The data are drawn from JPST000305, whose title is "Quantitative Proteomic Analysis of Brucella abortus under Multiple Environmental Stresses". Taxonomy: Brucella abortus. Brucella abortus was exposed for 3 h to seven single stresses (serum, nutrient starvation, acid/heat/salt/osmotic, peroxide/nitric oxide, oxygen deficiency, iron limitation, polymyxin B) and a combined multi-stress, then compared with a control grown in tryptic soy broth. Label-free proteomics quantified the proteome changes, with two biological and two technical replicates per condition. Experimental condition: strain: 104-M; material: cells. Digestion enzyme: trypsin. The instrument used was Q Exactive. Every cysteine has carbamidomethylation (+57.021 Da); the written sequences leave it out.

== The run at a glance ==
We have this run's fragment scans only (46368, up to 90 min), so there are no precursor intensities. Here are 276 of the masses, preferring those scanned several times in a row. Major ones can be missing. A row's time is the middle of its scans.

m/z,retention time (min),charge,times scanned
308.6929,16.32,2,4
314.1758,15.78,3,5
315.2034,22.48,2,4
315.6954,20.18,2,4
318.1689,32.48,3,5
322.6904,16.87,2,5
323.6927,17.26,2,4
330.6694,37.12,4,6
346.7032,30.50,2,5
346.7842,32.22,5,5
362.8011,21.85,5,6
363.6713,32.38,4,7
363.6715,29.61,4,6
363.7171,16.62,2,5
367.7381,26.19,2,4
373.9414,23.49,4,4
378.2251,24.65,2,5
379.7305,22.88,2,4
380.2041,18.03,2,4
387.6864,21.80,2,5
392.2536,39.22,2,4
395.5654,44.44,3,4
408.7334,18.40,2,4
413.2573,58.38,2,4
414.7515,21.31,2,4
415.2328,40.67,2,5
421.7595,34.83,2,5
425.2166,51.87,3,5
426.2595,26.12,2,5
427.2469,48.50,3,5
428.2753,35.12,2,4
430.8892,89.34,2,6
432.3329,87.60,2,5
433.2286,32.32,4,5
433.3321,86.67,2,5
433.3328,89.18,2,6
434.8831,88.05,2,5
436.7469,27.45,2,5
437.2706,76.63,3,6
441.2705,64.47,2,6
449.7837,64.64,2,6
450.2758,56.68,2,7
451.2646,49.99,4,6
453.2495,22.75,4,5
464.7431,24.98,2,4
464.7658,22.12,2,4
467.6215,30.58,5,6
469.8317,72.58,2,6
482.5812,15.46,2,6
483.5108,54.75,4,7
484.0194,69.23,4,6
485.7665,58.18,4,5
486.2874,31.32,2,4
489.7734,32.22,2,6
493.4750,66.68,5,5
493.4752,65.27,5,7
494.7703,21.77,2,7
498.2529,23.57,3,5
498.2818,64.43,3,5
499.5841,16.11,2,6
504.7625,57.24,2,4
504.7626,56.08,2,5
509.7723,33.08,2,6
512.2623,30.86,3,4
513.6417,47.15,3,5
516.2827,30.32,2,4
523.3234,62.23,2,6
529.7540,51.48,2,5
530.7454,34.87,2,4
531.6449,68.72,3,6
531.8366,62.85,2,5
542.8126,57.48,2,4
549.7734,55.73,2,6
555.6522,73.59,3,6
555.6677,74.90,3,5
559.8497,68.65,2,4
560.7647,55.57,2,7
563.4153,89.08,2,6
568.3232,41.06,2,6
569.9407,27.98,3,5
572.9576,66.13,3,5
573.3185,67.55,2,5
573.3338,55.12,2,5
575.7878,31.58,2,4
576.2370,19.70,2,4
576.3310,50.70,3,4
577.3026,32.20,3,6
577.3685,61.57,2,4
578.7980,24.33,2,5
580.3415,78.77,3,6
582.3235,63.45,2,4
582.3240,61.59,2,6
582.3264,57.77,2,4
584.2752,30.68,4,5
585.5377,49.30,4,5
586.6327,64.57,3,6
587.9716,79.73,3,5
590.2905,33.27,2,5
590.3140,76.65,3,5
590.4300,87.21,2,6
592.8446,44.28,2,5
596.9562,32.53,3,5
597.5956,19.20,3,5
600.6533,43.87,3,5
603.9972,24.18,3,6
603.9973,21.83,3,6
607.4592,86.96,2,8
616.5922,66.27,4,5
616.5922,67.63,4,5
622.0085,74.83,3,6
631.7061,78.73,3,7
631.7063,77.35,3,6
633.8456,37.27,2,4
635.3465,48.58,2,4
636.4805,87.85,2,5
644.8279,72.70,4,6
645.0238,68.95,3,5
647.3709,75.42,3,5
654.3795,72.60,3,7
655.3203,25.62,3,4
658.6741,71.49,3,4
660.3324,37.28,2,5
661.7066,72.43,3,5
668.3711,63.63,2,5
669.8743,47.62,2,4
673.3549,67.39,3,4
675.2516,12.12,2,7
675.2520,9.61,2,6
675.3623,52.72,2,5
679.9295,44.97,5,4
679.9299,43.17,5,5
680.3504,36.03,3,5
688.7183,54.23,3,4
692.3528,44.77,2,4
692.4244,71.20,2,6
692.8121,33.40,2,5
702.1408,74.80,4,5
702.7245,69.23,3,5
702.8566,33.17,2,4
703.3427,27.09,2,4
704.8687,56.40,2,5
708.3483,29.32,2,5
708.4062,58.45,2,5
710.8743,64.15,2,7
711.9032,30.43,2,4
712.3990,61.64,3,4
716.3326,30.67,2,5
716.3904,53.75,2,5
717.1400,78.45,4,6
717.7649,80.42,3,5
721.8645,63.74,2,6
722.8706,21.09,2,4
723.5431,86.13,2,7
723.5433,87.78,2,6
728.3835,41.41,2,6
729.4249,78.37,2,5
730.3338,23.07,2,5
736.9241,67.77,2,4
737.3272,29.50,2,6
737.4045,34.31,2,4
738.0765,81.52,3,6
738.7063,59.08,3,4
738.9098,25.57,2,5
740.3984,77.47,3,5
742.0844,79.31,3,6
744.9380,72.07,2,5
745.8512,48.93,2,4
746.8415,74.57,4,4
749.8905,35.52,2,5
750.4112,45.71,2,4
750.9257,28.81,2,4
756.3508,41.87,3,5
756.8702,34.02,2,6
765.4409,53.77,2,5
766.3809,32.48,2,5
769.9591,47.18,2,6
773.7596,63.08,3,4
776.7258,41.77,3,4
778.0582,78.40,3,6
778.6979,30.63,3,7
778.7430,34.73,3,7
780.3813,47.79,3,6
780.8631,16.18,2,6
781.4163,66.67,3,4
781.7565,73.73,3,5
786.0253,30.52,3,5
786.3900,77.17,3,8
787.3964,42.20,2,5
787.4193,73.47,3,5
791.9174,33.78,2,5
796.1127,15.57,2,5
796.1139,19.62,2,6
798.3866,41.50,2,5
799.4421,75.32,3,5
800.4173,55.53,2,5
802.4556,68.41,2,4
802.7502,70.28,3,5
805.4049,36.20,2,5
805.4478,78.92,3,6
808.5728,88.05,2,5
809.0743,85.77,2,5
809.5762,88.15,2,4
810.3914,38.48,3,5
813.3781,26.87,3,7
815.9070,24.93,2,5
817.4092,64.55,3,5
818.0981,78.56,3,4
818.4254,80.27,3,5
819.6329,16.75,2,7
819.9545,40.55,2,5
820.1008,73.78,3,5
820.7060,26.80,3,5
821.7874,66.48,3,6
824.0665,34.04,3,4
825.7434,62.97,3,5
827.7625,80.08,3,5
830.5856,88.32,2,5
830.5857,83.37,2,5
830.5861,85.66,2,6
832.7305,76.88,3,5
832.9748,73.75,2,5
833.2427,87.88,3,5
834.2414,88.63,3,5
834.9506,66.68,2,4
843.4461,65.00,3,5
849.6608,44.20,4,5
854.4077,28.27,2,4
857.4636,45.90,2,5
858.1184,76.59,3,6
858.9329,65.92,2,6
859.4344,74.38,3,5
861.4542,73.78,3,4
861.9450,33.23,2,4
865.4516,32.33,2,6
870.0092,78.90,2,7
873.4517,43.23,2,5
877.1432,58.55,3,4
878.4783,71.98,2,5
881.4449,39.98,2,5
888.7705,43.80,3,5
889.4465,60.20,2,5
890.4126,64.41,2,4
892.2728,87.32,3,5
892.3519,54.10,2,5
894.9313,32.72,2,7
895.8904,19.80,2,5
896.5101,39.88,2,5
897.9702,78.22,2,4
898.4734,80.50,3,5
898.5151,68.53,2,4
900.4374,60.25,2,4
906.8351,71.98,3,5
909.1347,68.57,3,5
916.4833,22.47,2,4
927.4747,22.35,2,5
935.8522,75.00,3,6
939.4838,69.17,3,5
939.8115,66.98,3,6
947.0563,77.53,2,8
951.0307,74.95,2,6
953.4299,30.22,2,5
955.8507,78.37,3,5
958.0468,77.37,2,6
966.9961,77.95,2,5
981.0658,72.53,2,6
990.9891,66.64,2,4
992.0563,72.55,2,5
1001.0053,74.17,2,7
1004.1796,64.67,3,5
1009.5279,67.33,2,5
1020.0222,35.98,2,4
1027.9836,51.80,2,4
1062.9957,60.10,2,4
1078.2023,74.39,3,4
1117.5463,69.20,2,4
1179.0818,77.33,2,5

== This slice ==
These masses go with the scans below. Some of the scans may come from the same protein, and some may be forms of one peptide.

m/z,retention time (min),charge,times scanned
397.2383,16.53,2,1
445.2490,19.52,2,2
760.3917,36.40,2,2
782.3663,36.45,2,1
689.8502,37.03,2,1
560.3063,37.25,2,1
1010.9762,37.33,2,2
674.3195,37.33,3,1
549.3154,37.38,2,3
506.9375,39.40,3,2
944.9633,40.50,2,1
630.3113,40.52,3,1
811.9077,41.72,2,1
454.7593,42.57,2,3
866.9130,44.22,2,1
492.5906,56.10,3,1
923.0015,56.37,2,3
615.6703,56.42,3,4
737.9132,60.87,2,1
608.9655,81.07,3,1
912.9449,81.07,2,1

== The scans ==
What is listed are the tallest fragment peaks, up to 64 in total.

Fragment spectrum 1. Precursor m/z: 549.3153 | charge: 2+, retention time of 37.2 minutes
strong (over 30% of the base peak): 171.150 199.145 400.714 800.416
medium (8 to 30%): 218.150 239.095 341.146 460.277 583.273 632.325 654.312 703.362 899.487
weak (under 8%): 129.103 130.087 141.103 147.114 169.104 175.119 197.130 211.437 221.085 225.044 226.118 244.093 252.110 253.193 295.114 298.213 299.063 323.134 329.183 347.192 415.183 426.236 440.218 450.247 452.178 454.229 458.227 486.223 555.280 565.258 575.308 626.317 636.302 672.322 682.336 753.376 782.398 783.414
Matches:
1) VVVPAGDLEAK - 0.99
Source protein: Trigger factor (tig, Q57DK9)
Interpreted peaks:
129.10: y1-H2O
130.09: y1-NH3
147.11: y1
171.15: a2
197.13: internal VP
199.15: b2
218.15: y2
226.12: internal PAG
244.09: internal AGD
298.21: b3
329.18: y3-H2O
341.15: internal PAGD
347.19: y3
400.71: y8++
415.18: internal GDLE
450.25: y9++
454.23: internal PAGDL
460.28: y4
575.31: y5
583.27: internal PAGDLE
632.33: y6
703.36: y7
782.40: y8-H2O
800.42: y8
899.49: y9

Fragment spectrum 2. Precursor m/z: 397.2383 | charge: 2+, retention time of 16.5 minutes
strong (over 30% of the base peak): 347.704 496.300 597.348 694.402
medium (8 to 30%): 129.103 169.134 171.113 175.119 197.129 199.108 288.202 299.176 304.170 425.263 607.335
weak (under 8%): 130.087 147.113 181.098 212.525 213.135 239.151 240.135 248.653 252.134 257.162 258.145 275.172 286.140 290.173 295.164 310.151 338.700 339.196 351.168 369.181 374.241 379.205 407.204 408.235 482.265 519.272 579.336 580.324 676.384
Matches:
1) VPTAHLR - 0.99
Source protein: Trigger factor (tig, Q57DK9)
Interpreted peaks:
169.13: a2
171.11: internal PT-CO
175.12: y1
181.10: internal PT-H2O
197.13: b2
199.11: internal PT
248.65: y4++
288.20: y2
290.17: y5-H2O++
299.18: y5++
310.15: internal TAH
338.70: y6-H2O++
347.70: y6++
407.20: internal PTAH
408.24: y3-NH3
425.26: y3
496.30: y4
579.34: y5-H2O
580.32: y5-NH3
597.35: y5
676.38: y6-H2O
694.40: y6

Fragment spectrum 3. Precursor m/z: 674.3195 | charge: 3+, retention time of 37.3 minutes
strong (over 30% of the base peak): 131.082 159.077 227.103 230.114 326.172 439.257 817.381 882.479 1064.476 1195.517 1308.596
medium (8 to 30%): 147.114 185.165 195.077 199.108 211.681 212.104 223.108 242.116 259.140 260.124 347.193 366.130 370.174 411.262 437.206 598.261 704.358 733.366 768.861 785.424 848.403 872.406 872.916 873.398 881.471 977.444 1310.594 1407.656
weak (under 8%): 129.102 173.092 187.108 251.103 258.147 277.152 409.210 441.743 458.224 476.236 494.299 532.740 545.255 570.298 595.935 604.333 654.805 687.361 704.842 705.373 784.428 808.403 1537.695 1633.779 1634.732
Matches:
1) SATQPEVIMSEDEKEAEK - 0.99
Source protein: Trigger factor (tig, Q57DK9)
Interpreted peaks:
129.10: y1-H2O
131.08: a2
147.11: y1
159.08: b2
173.09: internal AT
199.11: internal PE-CO
212.10: internal TQ-H2O
227.10: internal PE
230.11: internal TQ
242.12: b3-H2O
258.15: y2-H2O
260.12: b3
326.17: internal PEV
347.19: y3
370.17: b4-H2O
439.26: internal PEVI
458.22: y4-H2O
476.24: y4
532.74: y9++
570.30: internal PEVIM
598.26: y10++
604.33: y5
654.81: y11++
733.37: y6
768.86: y13++
817.38: y14++
848.40: y7
872.41: y15-H2O++
873.40: b16++
977.44: y8
1064.48: y9
1195.52: y10
1308.60: y11
1407.66: y12
1633.78: y14

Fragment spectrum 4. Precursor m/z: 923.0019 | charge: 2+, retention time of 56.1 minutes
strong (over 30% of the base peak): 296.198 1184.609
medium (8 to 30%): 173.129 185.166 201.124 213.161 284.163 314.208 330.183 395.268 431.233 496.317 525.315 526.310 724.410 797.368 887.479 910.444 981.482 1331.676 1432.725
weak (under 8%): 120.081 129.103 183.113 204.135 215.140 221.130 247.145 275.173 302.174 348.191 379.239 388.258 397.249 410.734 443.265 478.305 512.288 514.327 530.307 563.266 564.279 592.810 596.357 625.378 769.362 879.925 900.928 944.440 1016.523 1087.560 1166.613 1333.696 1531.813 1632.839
Matches:
1) VITVTFPAEYGAAHLAGK - 0.99
Source protein: Trigger factor (tig, Q57DK9)
Interpreted peaks:
120.08: F immonium
129.10: y1-H2O
173.13: internal TV-CO
183.11: internal TV-H2O
185.17: a2
201.12: internal TV
204.14: y2
213.16: b2
215.14: internal IT
275.17: y3
284.16: internal TVT-H2O
296.20: b3-H2O
302.17: internal TVT
314.21: b3
330.18: internal VTF-H2O
348.19: internal VTF
388.26: y4
395.27: b4-H2O
496.32: b5-H2O
514.33: b5
525.32: y5
592.81: y12++
596.36: y6
724.41: y8
887.48: y9
1016.52: y10
1087.56: y11
1166.61: y12-H2O
1184.61: y12
1331.68: y13
1432.73: y14
1531.81: y15
1632.84: y16

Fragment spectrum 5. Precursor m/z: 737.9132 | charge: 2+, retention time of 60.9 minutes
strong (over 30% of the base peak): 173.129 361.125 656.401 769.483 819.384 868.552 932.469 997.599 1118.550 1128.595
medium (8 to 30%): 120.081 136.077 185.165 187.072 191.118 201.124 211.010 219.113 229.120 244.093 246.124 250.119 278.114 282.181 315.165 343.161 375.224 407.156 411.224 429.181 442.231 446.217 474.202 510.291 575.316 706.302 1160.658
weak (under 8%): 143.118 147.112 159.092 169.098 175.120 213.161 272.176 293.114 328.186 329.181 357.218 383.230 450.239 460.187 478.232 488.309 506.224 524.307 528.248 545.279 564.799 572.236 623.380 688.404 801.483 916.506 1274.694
Matches:
1) SLNYEVLPAIEVK - 0.99
Source protein: Trigger factor (tig, Q57DK9)
Interpreted peaks:
136.08: Y immonium
147.11: y1
173.13: a2
201.12: b2
282.18: internal LPA
315.17: b3
357.22: y3-H2O
375.22: y3
407.16: internal NYE
411.22: internal PAIE
478.23: b4
488.31: y4
506.22: internal NYEV
510.29: internal PAIEV
656.40: y6
769.48: y7
868.55: y8
997.60: y9
1160.66: y10
1274.69: y11

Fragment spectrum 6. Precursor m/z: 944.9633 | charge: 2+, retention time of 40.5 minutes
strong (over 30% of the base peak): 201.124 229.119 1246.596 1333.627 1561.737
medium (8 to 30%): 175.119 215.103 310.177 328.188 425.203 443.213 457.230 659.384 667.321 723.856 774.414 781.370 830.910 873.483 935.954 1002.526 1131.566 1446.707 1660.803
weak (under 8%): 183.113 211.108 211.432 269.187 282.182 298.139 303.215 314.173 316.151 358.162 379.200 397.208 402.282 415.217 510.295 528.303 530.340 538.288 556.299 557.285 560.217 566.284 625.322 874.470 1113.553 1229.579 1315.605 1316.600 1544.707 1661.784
Matches:
1) EVVDISDEEVDEQVKR - 0.99
Source protein: Trigger factor (tig, Q57DK9)
Interpreted peaks:
175.12: y1
201.12: a2
211.11: b2-H2O
215.10: internal VD
229.12: b2
298.14: internal DIS-H2O
303.22: y2
310.18: b3-H2O
314.17: internal VVD
316.15: internal DIS
328.19: b3
358.16: internal EEV
402.28: y3
415.22: a4
425.20: b4-H2O
443.21: b4
528.30: a5
530.34: y4
538.29: b5-H2O
556.30: b5
557.29: y9-H2O++
566.28: y9++
625.32: b6-H2O
659.38: y5
667.32: y11++
723.86: y12++
774.41: y6
781.37: y13++
830.91: y14++
873.48: y7
935.95: precursor-H2O++
1002.53: y8
1113.55: y9-H2O
1131.57: y9
1229.58: y10-NH3
1246.60: y10
1315.61: y11-H2O
1316.60: y11-NH3
1333.63: y11
1446.71: y12
1544.71: y13-NH3
1561.74: y13
1660.80: y14

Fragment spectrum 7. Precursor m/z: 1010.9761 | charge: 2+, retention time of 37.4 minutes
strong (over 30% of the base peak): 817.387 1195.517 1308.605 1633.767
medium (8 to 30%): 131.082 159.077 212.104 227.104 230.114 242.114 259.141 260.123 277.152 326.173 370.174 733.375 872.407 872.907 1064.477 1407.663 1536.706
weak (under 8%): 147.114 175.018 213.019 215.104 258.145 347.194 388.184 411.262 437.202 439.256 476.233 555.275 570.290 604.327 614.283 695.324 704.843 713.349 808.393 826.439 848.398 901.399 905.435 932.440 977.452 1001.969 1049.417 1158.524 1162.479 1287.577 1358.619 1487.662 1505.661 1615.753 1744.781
The same neutral mass as scan 3, at another charge and at about the same time. Recurring here: scan 3's y7, y8, y9, y10, y11, y12, y14 and y14++.
Matches:
1) SATQPEVIMSEDEKEAEK - 0.99
Source protein: Trigger factor (tig, Q57DK9)
Interpreted peaks:
131.08: a2
147.11: y1
159.08: b2
212.10: internal TQ-H2O
227.10: internal PE
230.11: internal TQ
242.11: b3-H2O
258.15: y2-H2O
260.12: b3
326.17: internal PEV
347.19: y3
370.17: b4-H2O
388.18: b4
439.26: internal PEVI
476.23: y4
604.33: y5
614.28: b6
713.35: b7
733.38: y6
808.39: y14-H2O++
817.39: y14++
826.44: b8
848.40: y7
872.41: y15-H2O++
872.91: y15-NH3++
977.45: y8
1001.97: precursor-H2O++
1064.48: y9
1195.52: y10
1308.61: y11
1407.66: y12
1536.71: y13
1615.75: y14-H2O
1633.77: y14
1744.78: y15-NH3

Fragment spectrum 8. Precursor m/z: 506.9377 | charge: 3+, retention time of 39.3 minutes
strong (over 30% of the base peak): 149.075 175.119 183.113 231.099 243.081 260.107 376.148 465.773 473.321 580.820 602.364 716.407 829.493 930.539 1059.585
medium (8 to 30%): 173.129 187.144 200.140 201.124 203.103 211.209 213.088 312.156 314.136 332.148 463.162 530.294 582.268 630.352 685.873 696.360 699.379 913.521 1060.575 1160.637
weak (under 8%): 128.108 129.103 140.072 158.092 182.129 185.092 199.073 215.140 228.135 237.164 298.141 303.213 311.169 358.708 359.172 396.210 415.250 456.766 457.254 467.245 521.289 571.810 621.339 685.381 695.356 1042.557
Matches:
1) MQVTETLNEGLKR - 0.99
Source protein: Trigger factor (tig, Q57DK9)
Interpreted peaks:
158.09: y1-NH3
173.13: internal VT-CO
175.12: y1
183.11: internal VT-H2O
187.14: internal TL-CO
200.14: y3-NH3++
201.12: internal VT
203.10: internal TE-CO
213.09: internal TE-H2O
215.14: internal TL
228.14: internal QV
231.10: internal TE
237.16: y4++
243.08: b2-NH3
260.11: b2
303.21: y2
314.14: internal TET-H2O
332.15: internal TET
358.71: y6++
359.17: b3
415.25: y7++
456.77: y8-H2O++
457.25: y8-NH3++
465.77: y8++
473.32: y4
521.29: y9-H2O++
530.29: y9++
571.81: y10-H2O++
580.82: y10++
602.36: y5
621.34: y11-H2O++
630.35: y11++
685.38: y12-H2O++
685.87: y12-NH3++
699.38: y6-NH3
716.41: y6
829.49: y7
913.52: y8-NH3
930.54: y8
1042.56: y9-NH3
1059.59: y9
1160.64: y10

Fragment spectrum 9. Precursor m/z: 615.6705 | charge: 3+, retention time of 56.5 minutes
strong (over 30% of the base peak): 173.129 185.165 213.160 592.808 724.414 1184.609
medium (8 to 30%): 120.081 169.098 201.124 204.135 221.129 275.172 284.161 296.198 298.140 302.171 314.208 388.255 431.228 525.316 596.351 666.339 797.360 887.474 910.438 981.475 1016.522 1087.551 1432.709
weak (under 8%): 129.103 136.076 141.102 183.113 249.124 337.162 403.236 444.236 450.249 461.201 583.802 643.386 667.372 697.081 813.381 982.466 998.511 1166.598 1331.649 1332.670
Same neutral mass as scan 4, in a different charge state and at about the same time. The peaks in common include scan 4's y6, y8, y9, y10, y11, y12, y12++ and y14.
Matches:
1) VITVTFPAEYGAAHLAGK - 0.99
Source protein: Trigger factor (tig, Q57DK9)
Interpreted peaks:
120.08: F immonium
129.10: y1-H2O
136.08: Y immonium
141.10: internal PA-CO
169.10: internal PA
173.13: internal TV-CO
183.11: internal TV-H2O
185.17: a2
201.12: internal TV
204.14: y2
213.16: b2
221.13: internal TF-CO
249.12: internal TF
275.17: y3
284.16: internal TVT-H2O
296.20: b3-H2O
298.14: internal PAE
302.17: internal TVT
314.21: b3
337.16: internal GAAH
388.26: y4
444.24: y9++
461.20: internal PAEY
525.32: y5
583.80: y12-H2O++
592.81: y12++
596.35: y6
643.39: b6-H2O
666.34: y13++
724.41: y8
887.47: y9
998.51: y10-H2O
1016.52: y10
1087.55: y11
1166.60: y12-H2O
1184.61: y12
1432.71: y14

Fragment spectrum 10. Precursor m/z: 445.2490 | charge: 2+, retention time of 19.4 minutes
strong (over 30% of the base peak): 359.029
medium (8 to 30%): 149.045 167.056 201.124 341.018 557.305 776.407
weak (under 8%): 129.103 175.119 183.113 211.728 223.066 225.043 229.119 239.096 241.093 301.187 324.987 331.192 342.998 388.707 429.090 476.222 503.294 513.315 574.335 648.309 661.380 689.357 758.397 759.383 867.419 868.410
Matches:
1) IN(+0.98)GFRPGK - 0.55
2) another sequence or form - 0.45
Source protein: Trigger factor (tig, Q57DK9), if the peptide is right
Interpreted peaks:
129.10: y1-H2O
201.12: a2
229.12: b2
301.19: y3
331.19: y6++
388.71: y7++
661.38: y6
759.38: y7-NH3
776.41: y7

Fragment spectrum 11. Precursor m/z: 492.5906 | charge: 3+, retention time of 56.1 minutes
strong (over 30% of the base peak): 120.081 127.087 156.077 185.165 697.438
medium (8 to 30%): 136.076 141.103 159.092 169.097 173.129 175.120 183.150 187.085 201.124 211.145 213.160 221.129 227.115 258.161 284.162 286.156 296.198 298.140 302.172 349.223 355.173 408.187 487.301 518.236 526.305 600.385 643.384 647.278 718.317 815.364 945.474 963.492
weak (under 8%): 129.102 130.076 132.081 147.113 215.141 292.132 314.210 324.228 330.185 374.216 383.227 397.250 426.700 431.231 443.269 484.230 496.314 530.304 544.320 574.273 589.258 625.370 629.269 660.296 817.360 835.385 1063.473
Against scan 4, the neutral mass is about 369.24 Da lighter. Shared peaks include that scan's b2 and b3. Shifted by that mass: that scan's y5 to 156.08 (y1 here), y6 to 227.12 (y2 here), y8 to 355.17 (y4 here), y9 to 518.24 (y5 here), y10 to 647.28 (y6 here).
Matches:
1) VITVTFPAEYGAAH - 0.99
Source protein: Trigger factor (tig, Q57DK9)
Interpreted peaks:
120.08: F immonium
136.08: Y immonium
156.08: y1
185.17: a2
213.16: b2
227.12: y2
284.16: internal TVT-H2O
292.13: internal YGA
296.20: b3-H2O
298.14: internal PAE
302.17: internal TVT
314.21: b3
355.17: y4
408.19: y8++
496.31: b5-H2O
518.24: y5
589.26: internal PAEYGA
629.27: y6-H2O
643.38: b6-H2O
647.28: y6
718.32: y7
815.36: y8
1063.47: y10

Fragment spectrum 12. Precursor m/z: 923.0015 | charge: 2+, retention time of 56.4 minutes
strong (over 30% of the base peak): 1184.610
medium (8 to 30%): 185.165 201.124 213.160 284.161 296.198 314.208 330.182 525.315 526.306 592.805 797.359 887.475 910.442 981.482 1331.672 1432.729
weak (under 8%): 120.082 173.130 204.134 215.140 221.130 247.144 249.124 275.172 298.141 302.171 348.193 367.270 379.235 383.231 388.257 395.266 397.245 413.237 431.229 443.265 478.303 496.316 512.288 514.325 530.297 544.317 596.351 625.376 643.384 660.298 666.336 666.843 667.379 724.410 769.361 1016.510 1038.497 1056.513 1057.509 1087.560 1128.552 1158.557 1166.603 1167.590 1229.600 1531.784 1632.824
The same precursor as scan 4 and at about the same time. The peaks in common include scan 4's y10, y11, y12, y12++, y13, y14, y15 and y16.
Matches:
1) VITVTFPAEYGAAHLAGK - 0.99
Source protein: Trigger factor (tig, Q57DK9)
Interpreted peaks:
120.08: F immonium
173.13: internal TV-CO
185.17: a2
201.12: internal TV
204.13: y2
213.16: b2
215.14: internal IT
221.13: internal TF-CO
249.12: internal TF
275.17: y3
284.16: internal TVT-H2O
296.20: b3-H2O
298.14: internal PAE
302.17: internal TVT
314.21: b3
330.18: internal VTF-H2O
348.19: internal VTF
388.26: y4
395.27: b4-H2O
496.32: b5-H2O
514.33: b5
525.32: y5
592.81: y12++
596.35: y6
643.38: b6-H2O
666.34: y13++
724.41: y8
887.48: y9
1016.51: y10
1087.56: y11
1166.60: y12-H2O
1167.59: y12-NH3
1184.61: y12
1331.67: y13
1432.73: y14
1531.78: y15
1632.82: y16

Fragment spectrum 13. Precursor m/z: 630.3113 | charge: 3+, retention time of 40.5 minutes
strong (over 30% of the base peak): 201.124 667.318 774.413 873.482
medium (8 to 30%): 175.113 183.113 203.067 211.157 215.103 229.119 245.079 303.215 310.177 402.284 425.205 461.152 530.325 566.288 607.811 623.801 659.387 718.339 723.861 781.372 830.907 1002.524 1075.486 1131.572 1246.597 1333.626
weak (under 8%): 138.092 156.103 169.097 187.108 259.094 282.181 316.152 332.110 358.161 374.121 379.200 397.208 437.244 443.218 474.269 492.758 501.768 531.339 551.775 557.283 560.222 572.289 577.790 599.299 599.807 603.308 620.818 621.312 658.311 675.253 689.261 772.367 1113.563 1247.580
Same neutral mass as scan 6, in a different charge state and at about the same time. Recurring here: that scan's y9, y9++, y10, y11, y11++, y12++, y13++ and y14++.
Matches:
1) EVVDISDEEVDEQVKR - 0.99
Source protein: Trigger factor (tig, Q57DK9)
Interpreted peaks:
187.11: internal VD-CO
201.12: a2
203.07: internal SD
215.10: internal VD
229.12: b2
245.08: internal DE
259.09: internal EE
303.22: y2
310.18: b3-H2O
316.15: internal DIS
332.11: internal SDE
358.16: internal EEV
374.12: internal DEE
379.20: y6-NH3++
402.28: y3
425.21: b4-H2O
437.24: y7++
443.22: b4
461.15: internal SDEE
492.76: y8-H2O++
501.77: y8++
557.28: y9-H2O++
566.29: y9++
623.80: y10++
658.31: y11-H2O++
659.39: y5
667.32: y11++
723.86: y12++
772.37: y13-H2O++
774.41: y6
781.37: y13++
830.91: y14++
873.48: y7
1002.52: y8
1113.56: y9-H2O
1131.57: y9
1246.60: y10
1333.63: y11

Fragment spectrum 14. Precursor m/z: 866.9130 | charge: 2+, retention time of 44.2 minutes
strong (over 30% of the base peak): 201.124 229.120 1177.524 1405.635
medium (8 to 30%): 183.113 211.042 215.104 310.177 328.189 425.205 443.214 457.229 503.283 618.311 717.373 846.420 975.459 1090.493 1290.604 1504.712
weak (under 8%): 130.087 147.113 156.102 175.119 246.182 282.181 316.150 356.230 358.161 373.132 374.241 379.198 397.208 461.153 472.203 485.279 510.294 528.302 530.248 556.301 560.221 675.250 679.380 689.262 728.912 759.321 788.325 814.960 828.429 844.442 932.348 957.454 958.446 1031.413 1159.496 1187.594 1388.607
Relative to scan 6, this peptide measures about 156.10 Da lighter. Shared peaks include scan 6's b2, b3, b4 and b5. Moved by the same mass: scan 6's y2 to 147.11 (y1 here), y3 to 246.18 (y2 here), y4 to 374.24 (y3 here), y5 to 503.28 (y4 here), y6 to 618.31 (y5 here).
Matches:
1) EVVDISDEEVDEQVK - 0.99
Source protein: Trigger factor (tig, Q57DK9)
Interpreted peaks:
130.09: y1-NH3
147.11: y1
201.12: a2
215.10: internal VD
229.12: b2
246.18: y2
310.18: b3-H2O
316.15: internal DIS
328.19: b3
356.23: y3-H2O
358.16: internal EEV
374.24: y3
425.21: b4-H2O
443.21: b4
461.15: internal SDEE
472.20: internal VDEQ
485.28: y4-H2O
503.28: y4
528.30: a5
556.30: b5
618.31: y5
717.37: y6
846.42: y7
957.45: y8-H2O
958.45: y8-NH3
975.46: y8
1090.49: y9
1177.52: y10
1290.60: y11
1388.61: y12-NH3
1405.64: y12
1504.71: y13

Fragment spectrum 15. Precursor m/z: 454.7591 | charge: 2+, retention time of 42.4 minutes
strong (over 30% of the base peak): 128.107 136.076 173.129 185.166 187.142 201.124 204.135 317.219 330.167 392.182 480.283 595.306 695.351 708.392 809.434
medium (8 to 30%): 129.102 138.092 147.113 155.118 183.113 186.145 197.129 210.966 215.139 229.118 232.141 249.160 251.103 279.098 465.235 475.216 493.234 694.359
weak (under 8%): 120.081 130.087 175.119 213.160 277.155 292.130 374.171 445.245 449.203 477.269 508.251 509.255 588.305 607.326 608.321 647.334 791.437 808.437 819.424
Matches:
1) VTIDYLGK - 0.99
Source protein: Trigger factor (tig, Q57DK9)
Interpreted peaks:
129.10: y1-H2O
130.09: y1-NH3
136.08: Y immonium
147.11: y1
173.13: a2
183.11: b2-H2O
197.13: internal TI-H2O
201.12: b2
204.14: y2
215.14: internal TI
229.12: internal ID
249.16: internal YL-CO
251.10: internal DY-CO
277.16: internal YL
279.10: internal DY
317.22: y3
330.17: internal TID
392.18: internal IDY
449.20: internal DYLG
480.28: y4
493.23: internal TIDY
595.31: y5
708.39: y6
791.44: y7-H2O
809.43: y7

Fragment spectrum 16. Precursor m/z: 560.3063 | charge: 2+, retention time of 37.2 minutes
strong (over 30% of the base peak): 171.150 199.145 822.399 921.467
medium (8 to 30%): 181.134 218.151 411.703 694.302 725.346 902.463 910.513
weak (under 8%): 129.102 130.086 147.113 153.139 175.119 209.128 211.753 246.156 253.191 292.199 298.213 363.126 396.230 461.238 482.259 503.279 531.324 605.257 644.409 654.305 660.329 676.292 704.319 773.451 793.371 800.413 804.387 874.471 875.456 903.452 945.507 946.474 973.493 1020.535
Compared with scan 1, this peptide measures about 21.98 Da heavier. The peaks in common include that scan's b2, b3, y1 and y2. Shifted by that mass, divided by the ion's charge: that scan's y4 to 482.26, y6 to 654.31, y7 to 725.35, y8 to 822.40, y8++ to 411.70.
Matches:
1) VVVPAGDLEAK with a sodium ion in place of a proton (+21.982 Da) (unlocalised) - 0.90
Source protein: Trigger factor (tig, Q57DK9)
Interpreted peaks:
129.10: y1-H2O
130.09: y1-NH3
147.11: y1
171.15: a2
181.13: b2-H2O
199.15: b2
218.15: y2
298.21: b3
411.70: y8++
461.24: y9++
482.26: y4
605.26: internal PAGDLE(+21.98)
654.31: y6
725.35: y7
804.39: y8-H2O
822.40: y8
874.47: a9
902.46: b9
903.45: y9-H2O
921.47: y9
945.51: a10
973.49: b10
1020.54: y10

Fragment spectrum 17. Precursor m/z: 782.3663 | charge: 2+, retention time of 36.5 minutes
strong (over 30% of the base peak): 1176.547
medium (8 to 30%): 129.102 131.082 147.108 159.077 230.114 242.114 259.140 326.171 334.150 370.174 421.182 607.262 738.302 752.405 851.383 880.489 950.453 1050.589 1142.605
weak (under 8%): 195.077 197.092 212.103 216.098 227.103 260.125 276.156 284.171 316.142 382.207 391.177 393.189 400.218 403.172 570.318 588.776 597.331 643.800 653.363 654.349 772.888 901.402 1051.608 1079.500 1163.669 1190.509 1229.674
Against scan 3, this peptide measures about 457.22 Da lighter. The peaks in common include that scan's b2 and b3. Shifted by that mass: that scan's y9 to 607.26 (y5 here), y10 to 738.30 (y6 here), y11 to 851.38 (y7 here), y12 to 950.45 (y8 here), y14 to 1176.55 (y10 here).
Matches:
1) SATQPEVIMSEDEK - 0.99
Source protein: Trigger factor (tig, Q57DK9)
Interpreted peaks:
129.10: y1-H2O
131.08: a2
159.08: b2
212.10: internal TQ-H2O
227.10: internal PE
230.11: internal TQ
242.11: b3-H2O
260.13: b3
276.16: y2
326.17: internal PEV
370.17: b4-H2O
588.78: y10++
607.26: y5
643.80: y11-H2O++
738.30: y6
851.38: y7
950.45: y8
1079.50: y9
1176.55: y10

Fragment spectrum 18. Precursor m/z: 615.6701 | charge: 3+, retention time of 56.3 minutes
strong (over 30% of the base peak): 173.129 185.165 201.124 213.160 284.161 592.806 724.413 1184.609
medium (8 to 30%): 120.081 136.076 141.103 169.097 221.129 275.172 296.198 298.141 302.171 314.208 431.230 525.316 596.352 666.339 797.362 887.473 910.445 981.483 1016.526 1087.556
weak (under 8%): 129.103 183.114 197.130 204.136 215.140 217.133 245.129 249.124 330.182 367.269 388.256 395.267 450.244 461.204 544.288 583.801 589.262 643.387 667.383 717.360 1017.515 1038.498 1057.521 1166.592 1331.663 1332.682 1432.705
Same neutral mass as scan 12, at another charge and at about the same time. The peaks in common include scan 12's y8, y9, y10, y11, y12, y12++, y13 and y13++.
Matches:
1) VITVTFPAEYGAAHLAGK - 0.99
Source protein: Trigger factor (tig, Q57DK9)
Interpreted peaks:
120.08: F immonium
129.10: y1-H2O
136.08: Y immonium
141.10: internal PA-CO
169.10: internal PA
173.13: internal TV-CO
183.11: internal TV-H2O
185.17: a2
197.13: internal IT-H2O
201.12: internal TV
204.14: y2
213.16: b2
215.14: internal IT
217.13: internal FP-CO
221.13: internal TF-CO
245.13: internal FP
249.12: internal TF
275.17: y3
284.16: internal TVT-H2O
296.20: b3-H2O
298.14: internal PAE
302.17: internal TVT
314.21: b3
388.26: y4
395.27: b4-H2O
461.20: internal PAEY
525.32: y5
544.29: y11++
583.80: y12-H2O++
589.26: internal PAEYGA
592.81: y12++
596.35: y6
643.39: b6-H2O
666.34: y13++
667.38: y7
724.41: y8
887.47: y9
1016.53: y10
1087.56: y11
1166.59: y12-H2O
1184.61: y12
1331.66: y13

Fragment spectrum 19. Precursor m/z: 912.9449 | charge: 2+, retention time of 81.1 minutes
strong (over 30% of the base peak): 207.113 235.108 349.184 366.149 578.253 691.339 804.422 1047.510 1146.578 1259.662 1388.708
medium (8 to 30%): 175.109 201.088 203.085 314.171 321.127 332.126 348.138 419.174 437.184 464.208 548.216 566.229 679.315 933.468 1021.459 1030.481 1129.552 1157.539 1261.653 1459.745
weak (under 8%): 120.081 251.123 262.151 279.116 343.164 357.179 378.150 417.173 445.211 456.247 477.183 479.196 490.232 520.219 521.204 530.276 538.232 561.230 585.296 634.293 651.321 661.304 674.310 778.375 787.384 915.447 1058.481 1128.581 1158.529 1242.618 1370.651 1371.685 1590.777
Matches:
1) SFMAEIVNEILNDSSR - 0.99
Source protein: Trigger factor (tig, Q57DK9)
Interpreted peaks:
120.08: F immonium
201.09: internal AE
203.09: internal MA
207.11: a2
235.11: b2
251.12: internal FM-CO
262.15: y2
279.12: internal FM
314.17: internal AEI
332.13: internal MAE
343.16: internal VNE
348.14: b3-H2O
349.18: y3
357.18: internal NEI
366.15: b3
419.17: b4-H2O
437.18: b4
445.21: internal MAEI
456.25: internal EIVN
464.21: y4
479.20: internal FMAE
538.23: a5
548.22: b5-H2O
561.23: y5-NH3
566.23: b5
578.25: y5
651.32: a6
661.30: b6-H2O
674.31: y6-NH3
679.32: b6
691.34: y6
778.38: b7
804.42: y7
915.45: y8-H2O
933.47: y8
1021.46: b9
1030.48: y9-NH3
1047.51: y9
1129.55: y10-NH3
1146.58: y10
1259.66: y11
1371.69: y12-NH3
1388.71: y12
1459.75: y13
1590.78: y14

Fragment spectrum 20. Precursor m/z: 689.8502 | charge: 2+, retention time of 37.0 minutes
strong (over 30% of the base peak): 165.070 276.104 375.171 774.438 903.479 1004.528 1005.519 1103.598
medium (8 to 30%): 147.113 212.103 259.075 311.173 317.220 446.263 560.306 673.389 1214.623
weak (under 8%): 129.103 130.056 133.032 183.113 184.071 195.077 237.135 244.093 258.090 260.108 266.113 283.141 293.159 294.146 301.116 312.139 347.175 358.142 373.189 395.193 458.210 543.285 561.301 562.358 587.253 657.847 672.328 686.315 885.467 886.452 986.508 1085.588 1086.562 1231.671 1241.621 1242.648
Matches:
1) M(+15.99)QVTETLNEGLK - 0.99
Source protein: Trigger factor (tig, Q57DK9)
Interpreted peaks:
129.10: y1-H2O
147.11: y1
212.10: b2-CH4SO
244.09: internal NE
258.09: b2-H2O
259.08: b2-NH3
276.10: b2
301.12: internal NEG
311.17: b3-CH4SO
317.22: y3
347.18: a3
358.14: b3-NH3
375.17: b3
446.26: y4
458.21: b4-H2O
560.31: y5
587.25: b5-H2O
657.85: precursor-CH4SO++
673.39: y6
774.44: y7
885.47: y8-H2O
886.45: y8-NH3
903.48: y8
1004.53: y9
1085.59: y10-H2O
1086.56: y10-NH3
1103.60: y10
1214.62: y11-NH3

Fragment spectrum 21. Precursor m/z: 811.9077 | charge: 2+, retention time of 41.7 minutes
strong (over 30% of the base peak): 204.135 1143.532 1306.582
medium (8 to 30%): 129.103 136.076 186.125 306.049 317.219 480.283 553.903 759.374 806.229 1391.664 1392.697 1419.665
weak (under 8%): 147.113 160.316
Against scan 15, this peptide measures about 714.30 Da heavier. Shared peaks include scan 15's y1, y2, y3 and y4.
Matches:
1) AENEDRVTIDYLGK - 0.90
Source protein: Trigger factor (tig, Q57DK9)
Interpreted peaks:
129.10: y1-H2O
136.08: Y immonium
147.11: y1
186.13: y2-H2O
204.14: y2
317.22: y3
480.28: y4
1143.53: b10

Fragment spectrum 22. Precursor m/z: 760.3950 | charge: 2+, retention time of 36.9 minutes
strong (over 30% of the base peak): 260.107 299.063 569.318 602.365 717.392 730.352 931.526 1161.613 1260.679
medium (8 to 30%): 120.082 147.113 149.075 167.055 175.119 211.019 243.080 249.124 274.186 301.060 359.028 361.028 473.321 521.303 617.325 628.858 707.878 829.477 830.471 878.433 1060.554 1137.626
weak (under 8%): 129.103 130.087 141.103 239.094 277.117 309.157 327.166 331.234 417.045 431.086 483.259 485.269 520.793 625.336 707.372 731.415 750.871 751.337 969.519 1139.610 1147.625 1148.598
Compared with scan 8, this peptide measures about 0.98 Da heavier. The peaks in common include that scan's b2, y1, y4 and y5. Shifted by that mass: scan 8's y6 to 717.39, y7 to 830.47, y8 to 931.53, y9 to 1060.55, y10 to 1161.61.
Matches:
1) MQVTETLN(+0.98)EGLKR - 0.99
Source protein: Trigger factor (tig, Q57DK9)
Interpreted peaks:
175.12: y1
243.08: b2-NH3
260.11: b2
473.32: y4
602.37: y5
717.39: y6
830.47: y7
931.53: y8
1060.55: y9
1161.61: y10
1260.68: y11

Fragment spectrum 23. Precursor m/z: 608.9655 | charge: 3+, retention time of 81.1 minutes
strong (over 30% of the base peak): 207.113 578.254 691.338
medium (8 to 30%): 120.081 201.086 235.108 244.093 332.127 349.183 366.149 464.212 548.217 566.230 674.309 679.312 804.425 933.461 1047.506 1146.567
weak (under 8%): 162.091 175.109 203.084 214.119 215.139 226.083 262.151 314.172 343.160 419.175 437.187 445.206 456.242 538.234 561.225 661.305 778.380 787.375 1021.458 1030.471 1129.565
The same neutral mass as scan 19, in a different charge state and at about the same time. Shared peaks include that scan's y3, y4, y5, y6, y7, y8, y9 and y10.
Matches:
1) SFMAEIVNEILNDSSR - 0.99
Source protein: Trigger factor (tig, Q57DK9)
Interpreted peaks:
120.08: F immonium
201.09: internal AE
203.08: internal MA
207.11: a2
214.12: internal VN
226.08: internal NE-H2O
235.11: b2
244.09: internal NE
262.15: y2
314.17: internal AEI
332.13: internal MAE
343.16: internal VNE
349.18: y3
366.15: b3
419.18: b4-H2O
437.19: b4
464.21: y4
538.23: a5
548.22: b5-H2O
561.23: y5-NH3
566.23: b5
578.25: y5
661.31: b6-H2O
674.31: y6-NH3
679.31: b6
691.34: y6
778.38: b7
787.38: y14-NH3++
804.43: y7
933.46: y8
1021.46: b9
1030.47: y9-NH3
1047.51: y9
1146.57: y10

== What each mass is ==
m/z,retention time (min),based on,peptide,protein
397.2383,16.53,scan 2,VPTAHLR,tig
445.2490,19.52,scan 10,IN(+0.98)GFRPGK (uncertain),"tig, if the peptide is right"
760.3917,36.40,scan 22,MQVTETLN(+0.98)EGLKR,tig
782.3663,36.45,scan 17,SATQPEVIMSEDEK,tig
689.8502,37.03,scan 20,M(+15.99)QVTETLNEGLK,tig
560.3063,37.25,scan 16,VVVPAGDLEAK with a sodium ion in place of a proton (+21.982 Da) (unlocalised),tig
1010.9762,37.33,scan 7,SATQPEVIMSEDEKEAEK,tig
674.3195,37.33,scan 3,SATQPEVIMSEDEKEAEK,tig
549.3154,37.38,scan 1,VVVPAGDLEAK,tig
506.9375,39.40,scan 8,MQVTETLNEGLKR,tig
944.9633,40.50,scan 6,EVVDISDEEVDEQVKR,tig
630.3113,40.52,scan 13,EVVDISDEEVDEQVKR,tig
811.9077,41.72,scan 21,AENEDRVTIDYLGK,tig
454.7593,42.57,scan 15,VTIDYLGK,tig
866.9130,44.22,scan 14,EVVDISDEEVDEQVK,tig
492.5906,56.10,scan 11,VITVTFPAEYGAAH,tig
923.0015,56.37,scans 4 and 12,VITVTFPAEYGAAHLAGK,tig
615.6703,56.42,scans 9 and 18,VITVTFPAEYGAAHLAGK,tig
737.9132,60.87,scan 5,SLNYEVLPAIEVK,tig
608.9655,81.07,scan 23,SFMAEIVNEILNDSSR,tig
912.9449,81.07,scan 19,SFMAEIVNEILNDSSR,tig

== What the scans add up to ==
- Scans 1, 2, 3, 4, 5, 6, 7, 8, 9, 11, 12, 13, 14, 15, 16, 17, 18, 19, 20, 21, 22 and 23: 14 peptides of Trigger factor (tig, Q57DK9). These scans cover residues 1-13, 17-27, 49-55, 61-76, 86-103, 114-126, 136-151, 166-179 and 220-237 of its 471 residues. Scan 10 may belong here too.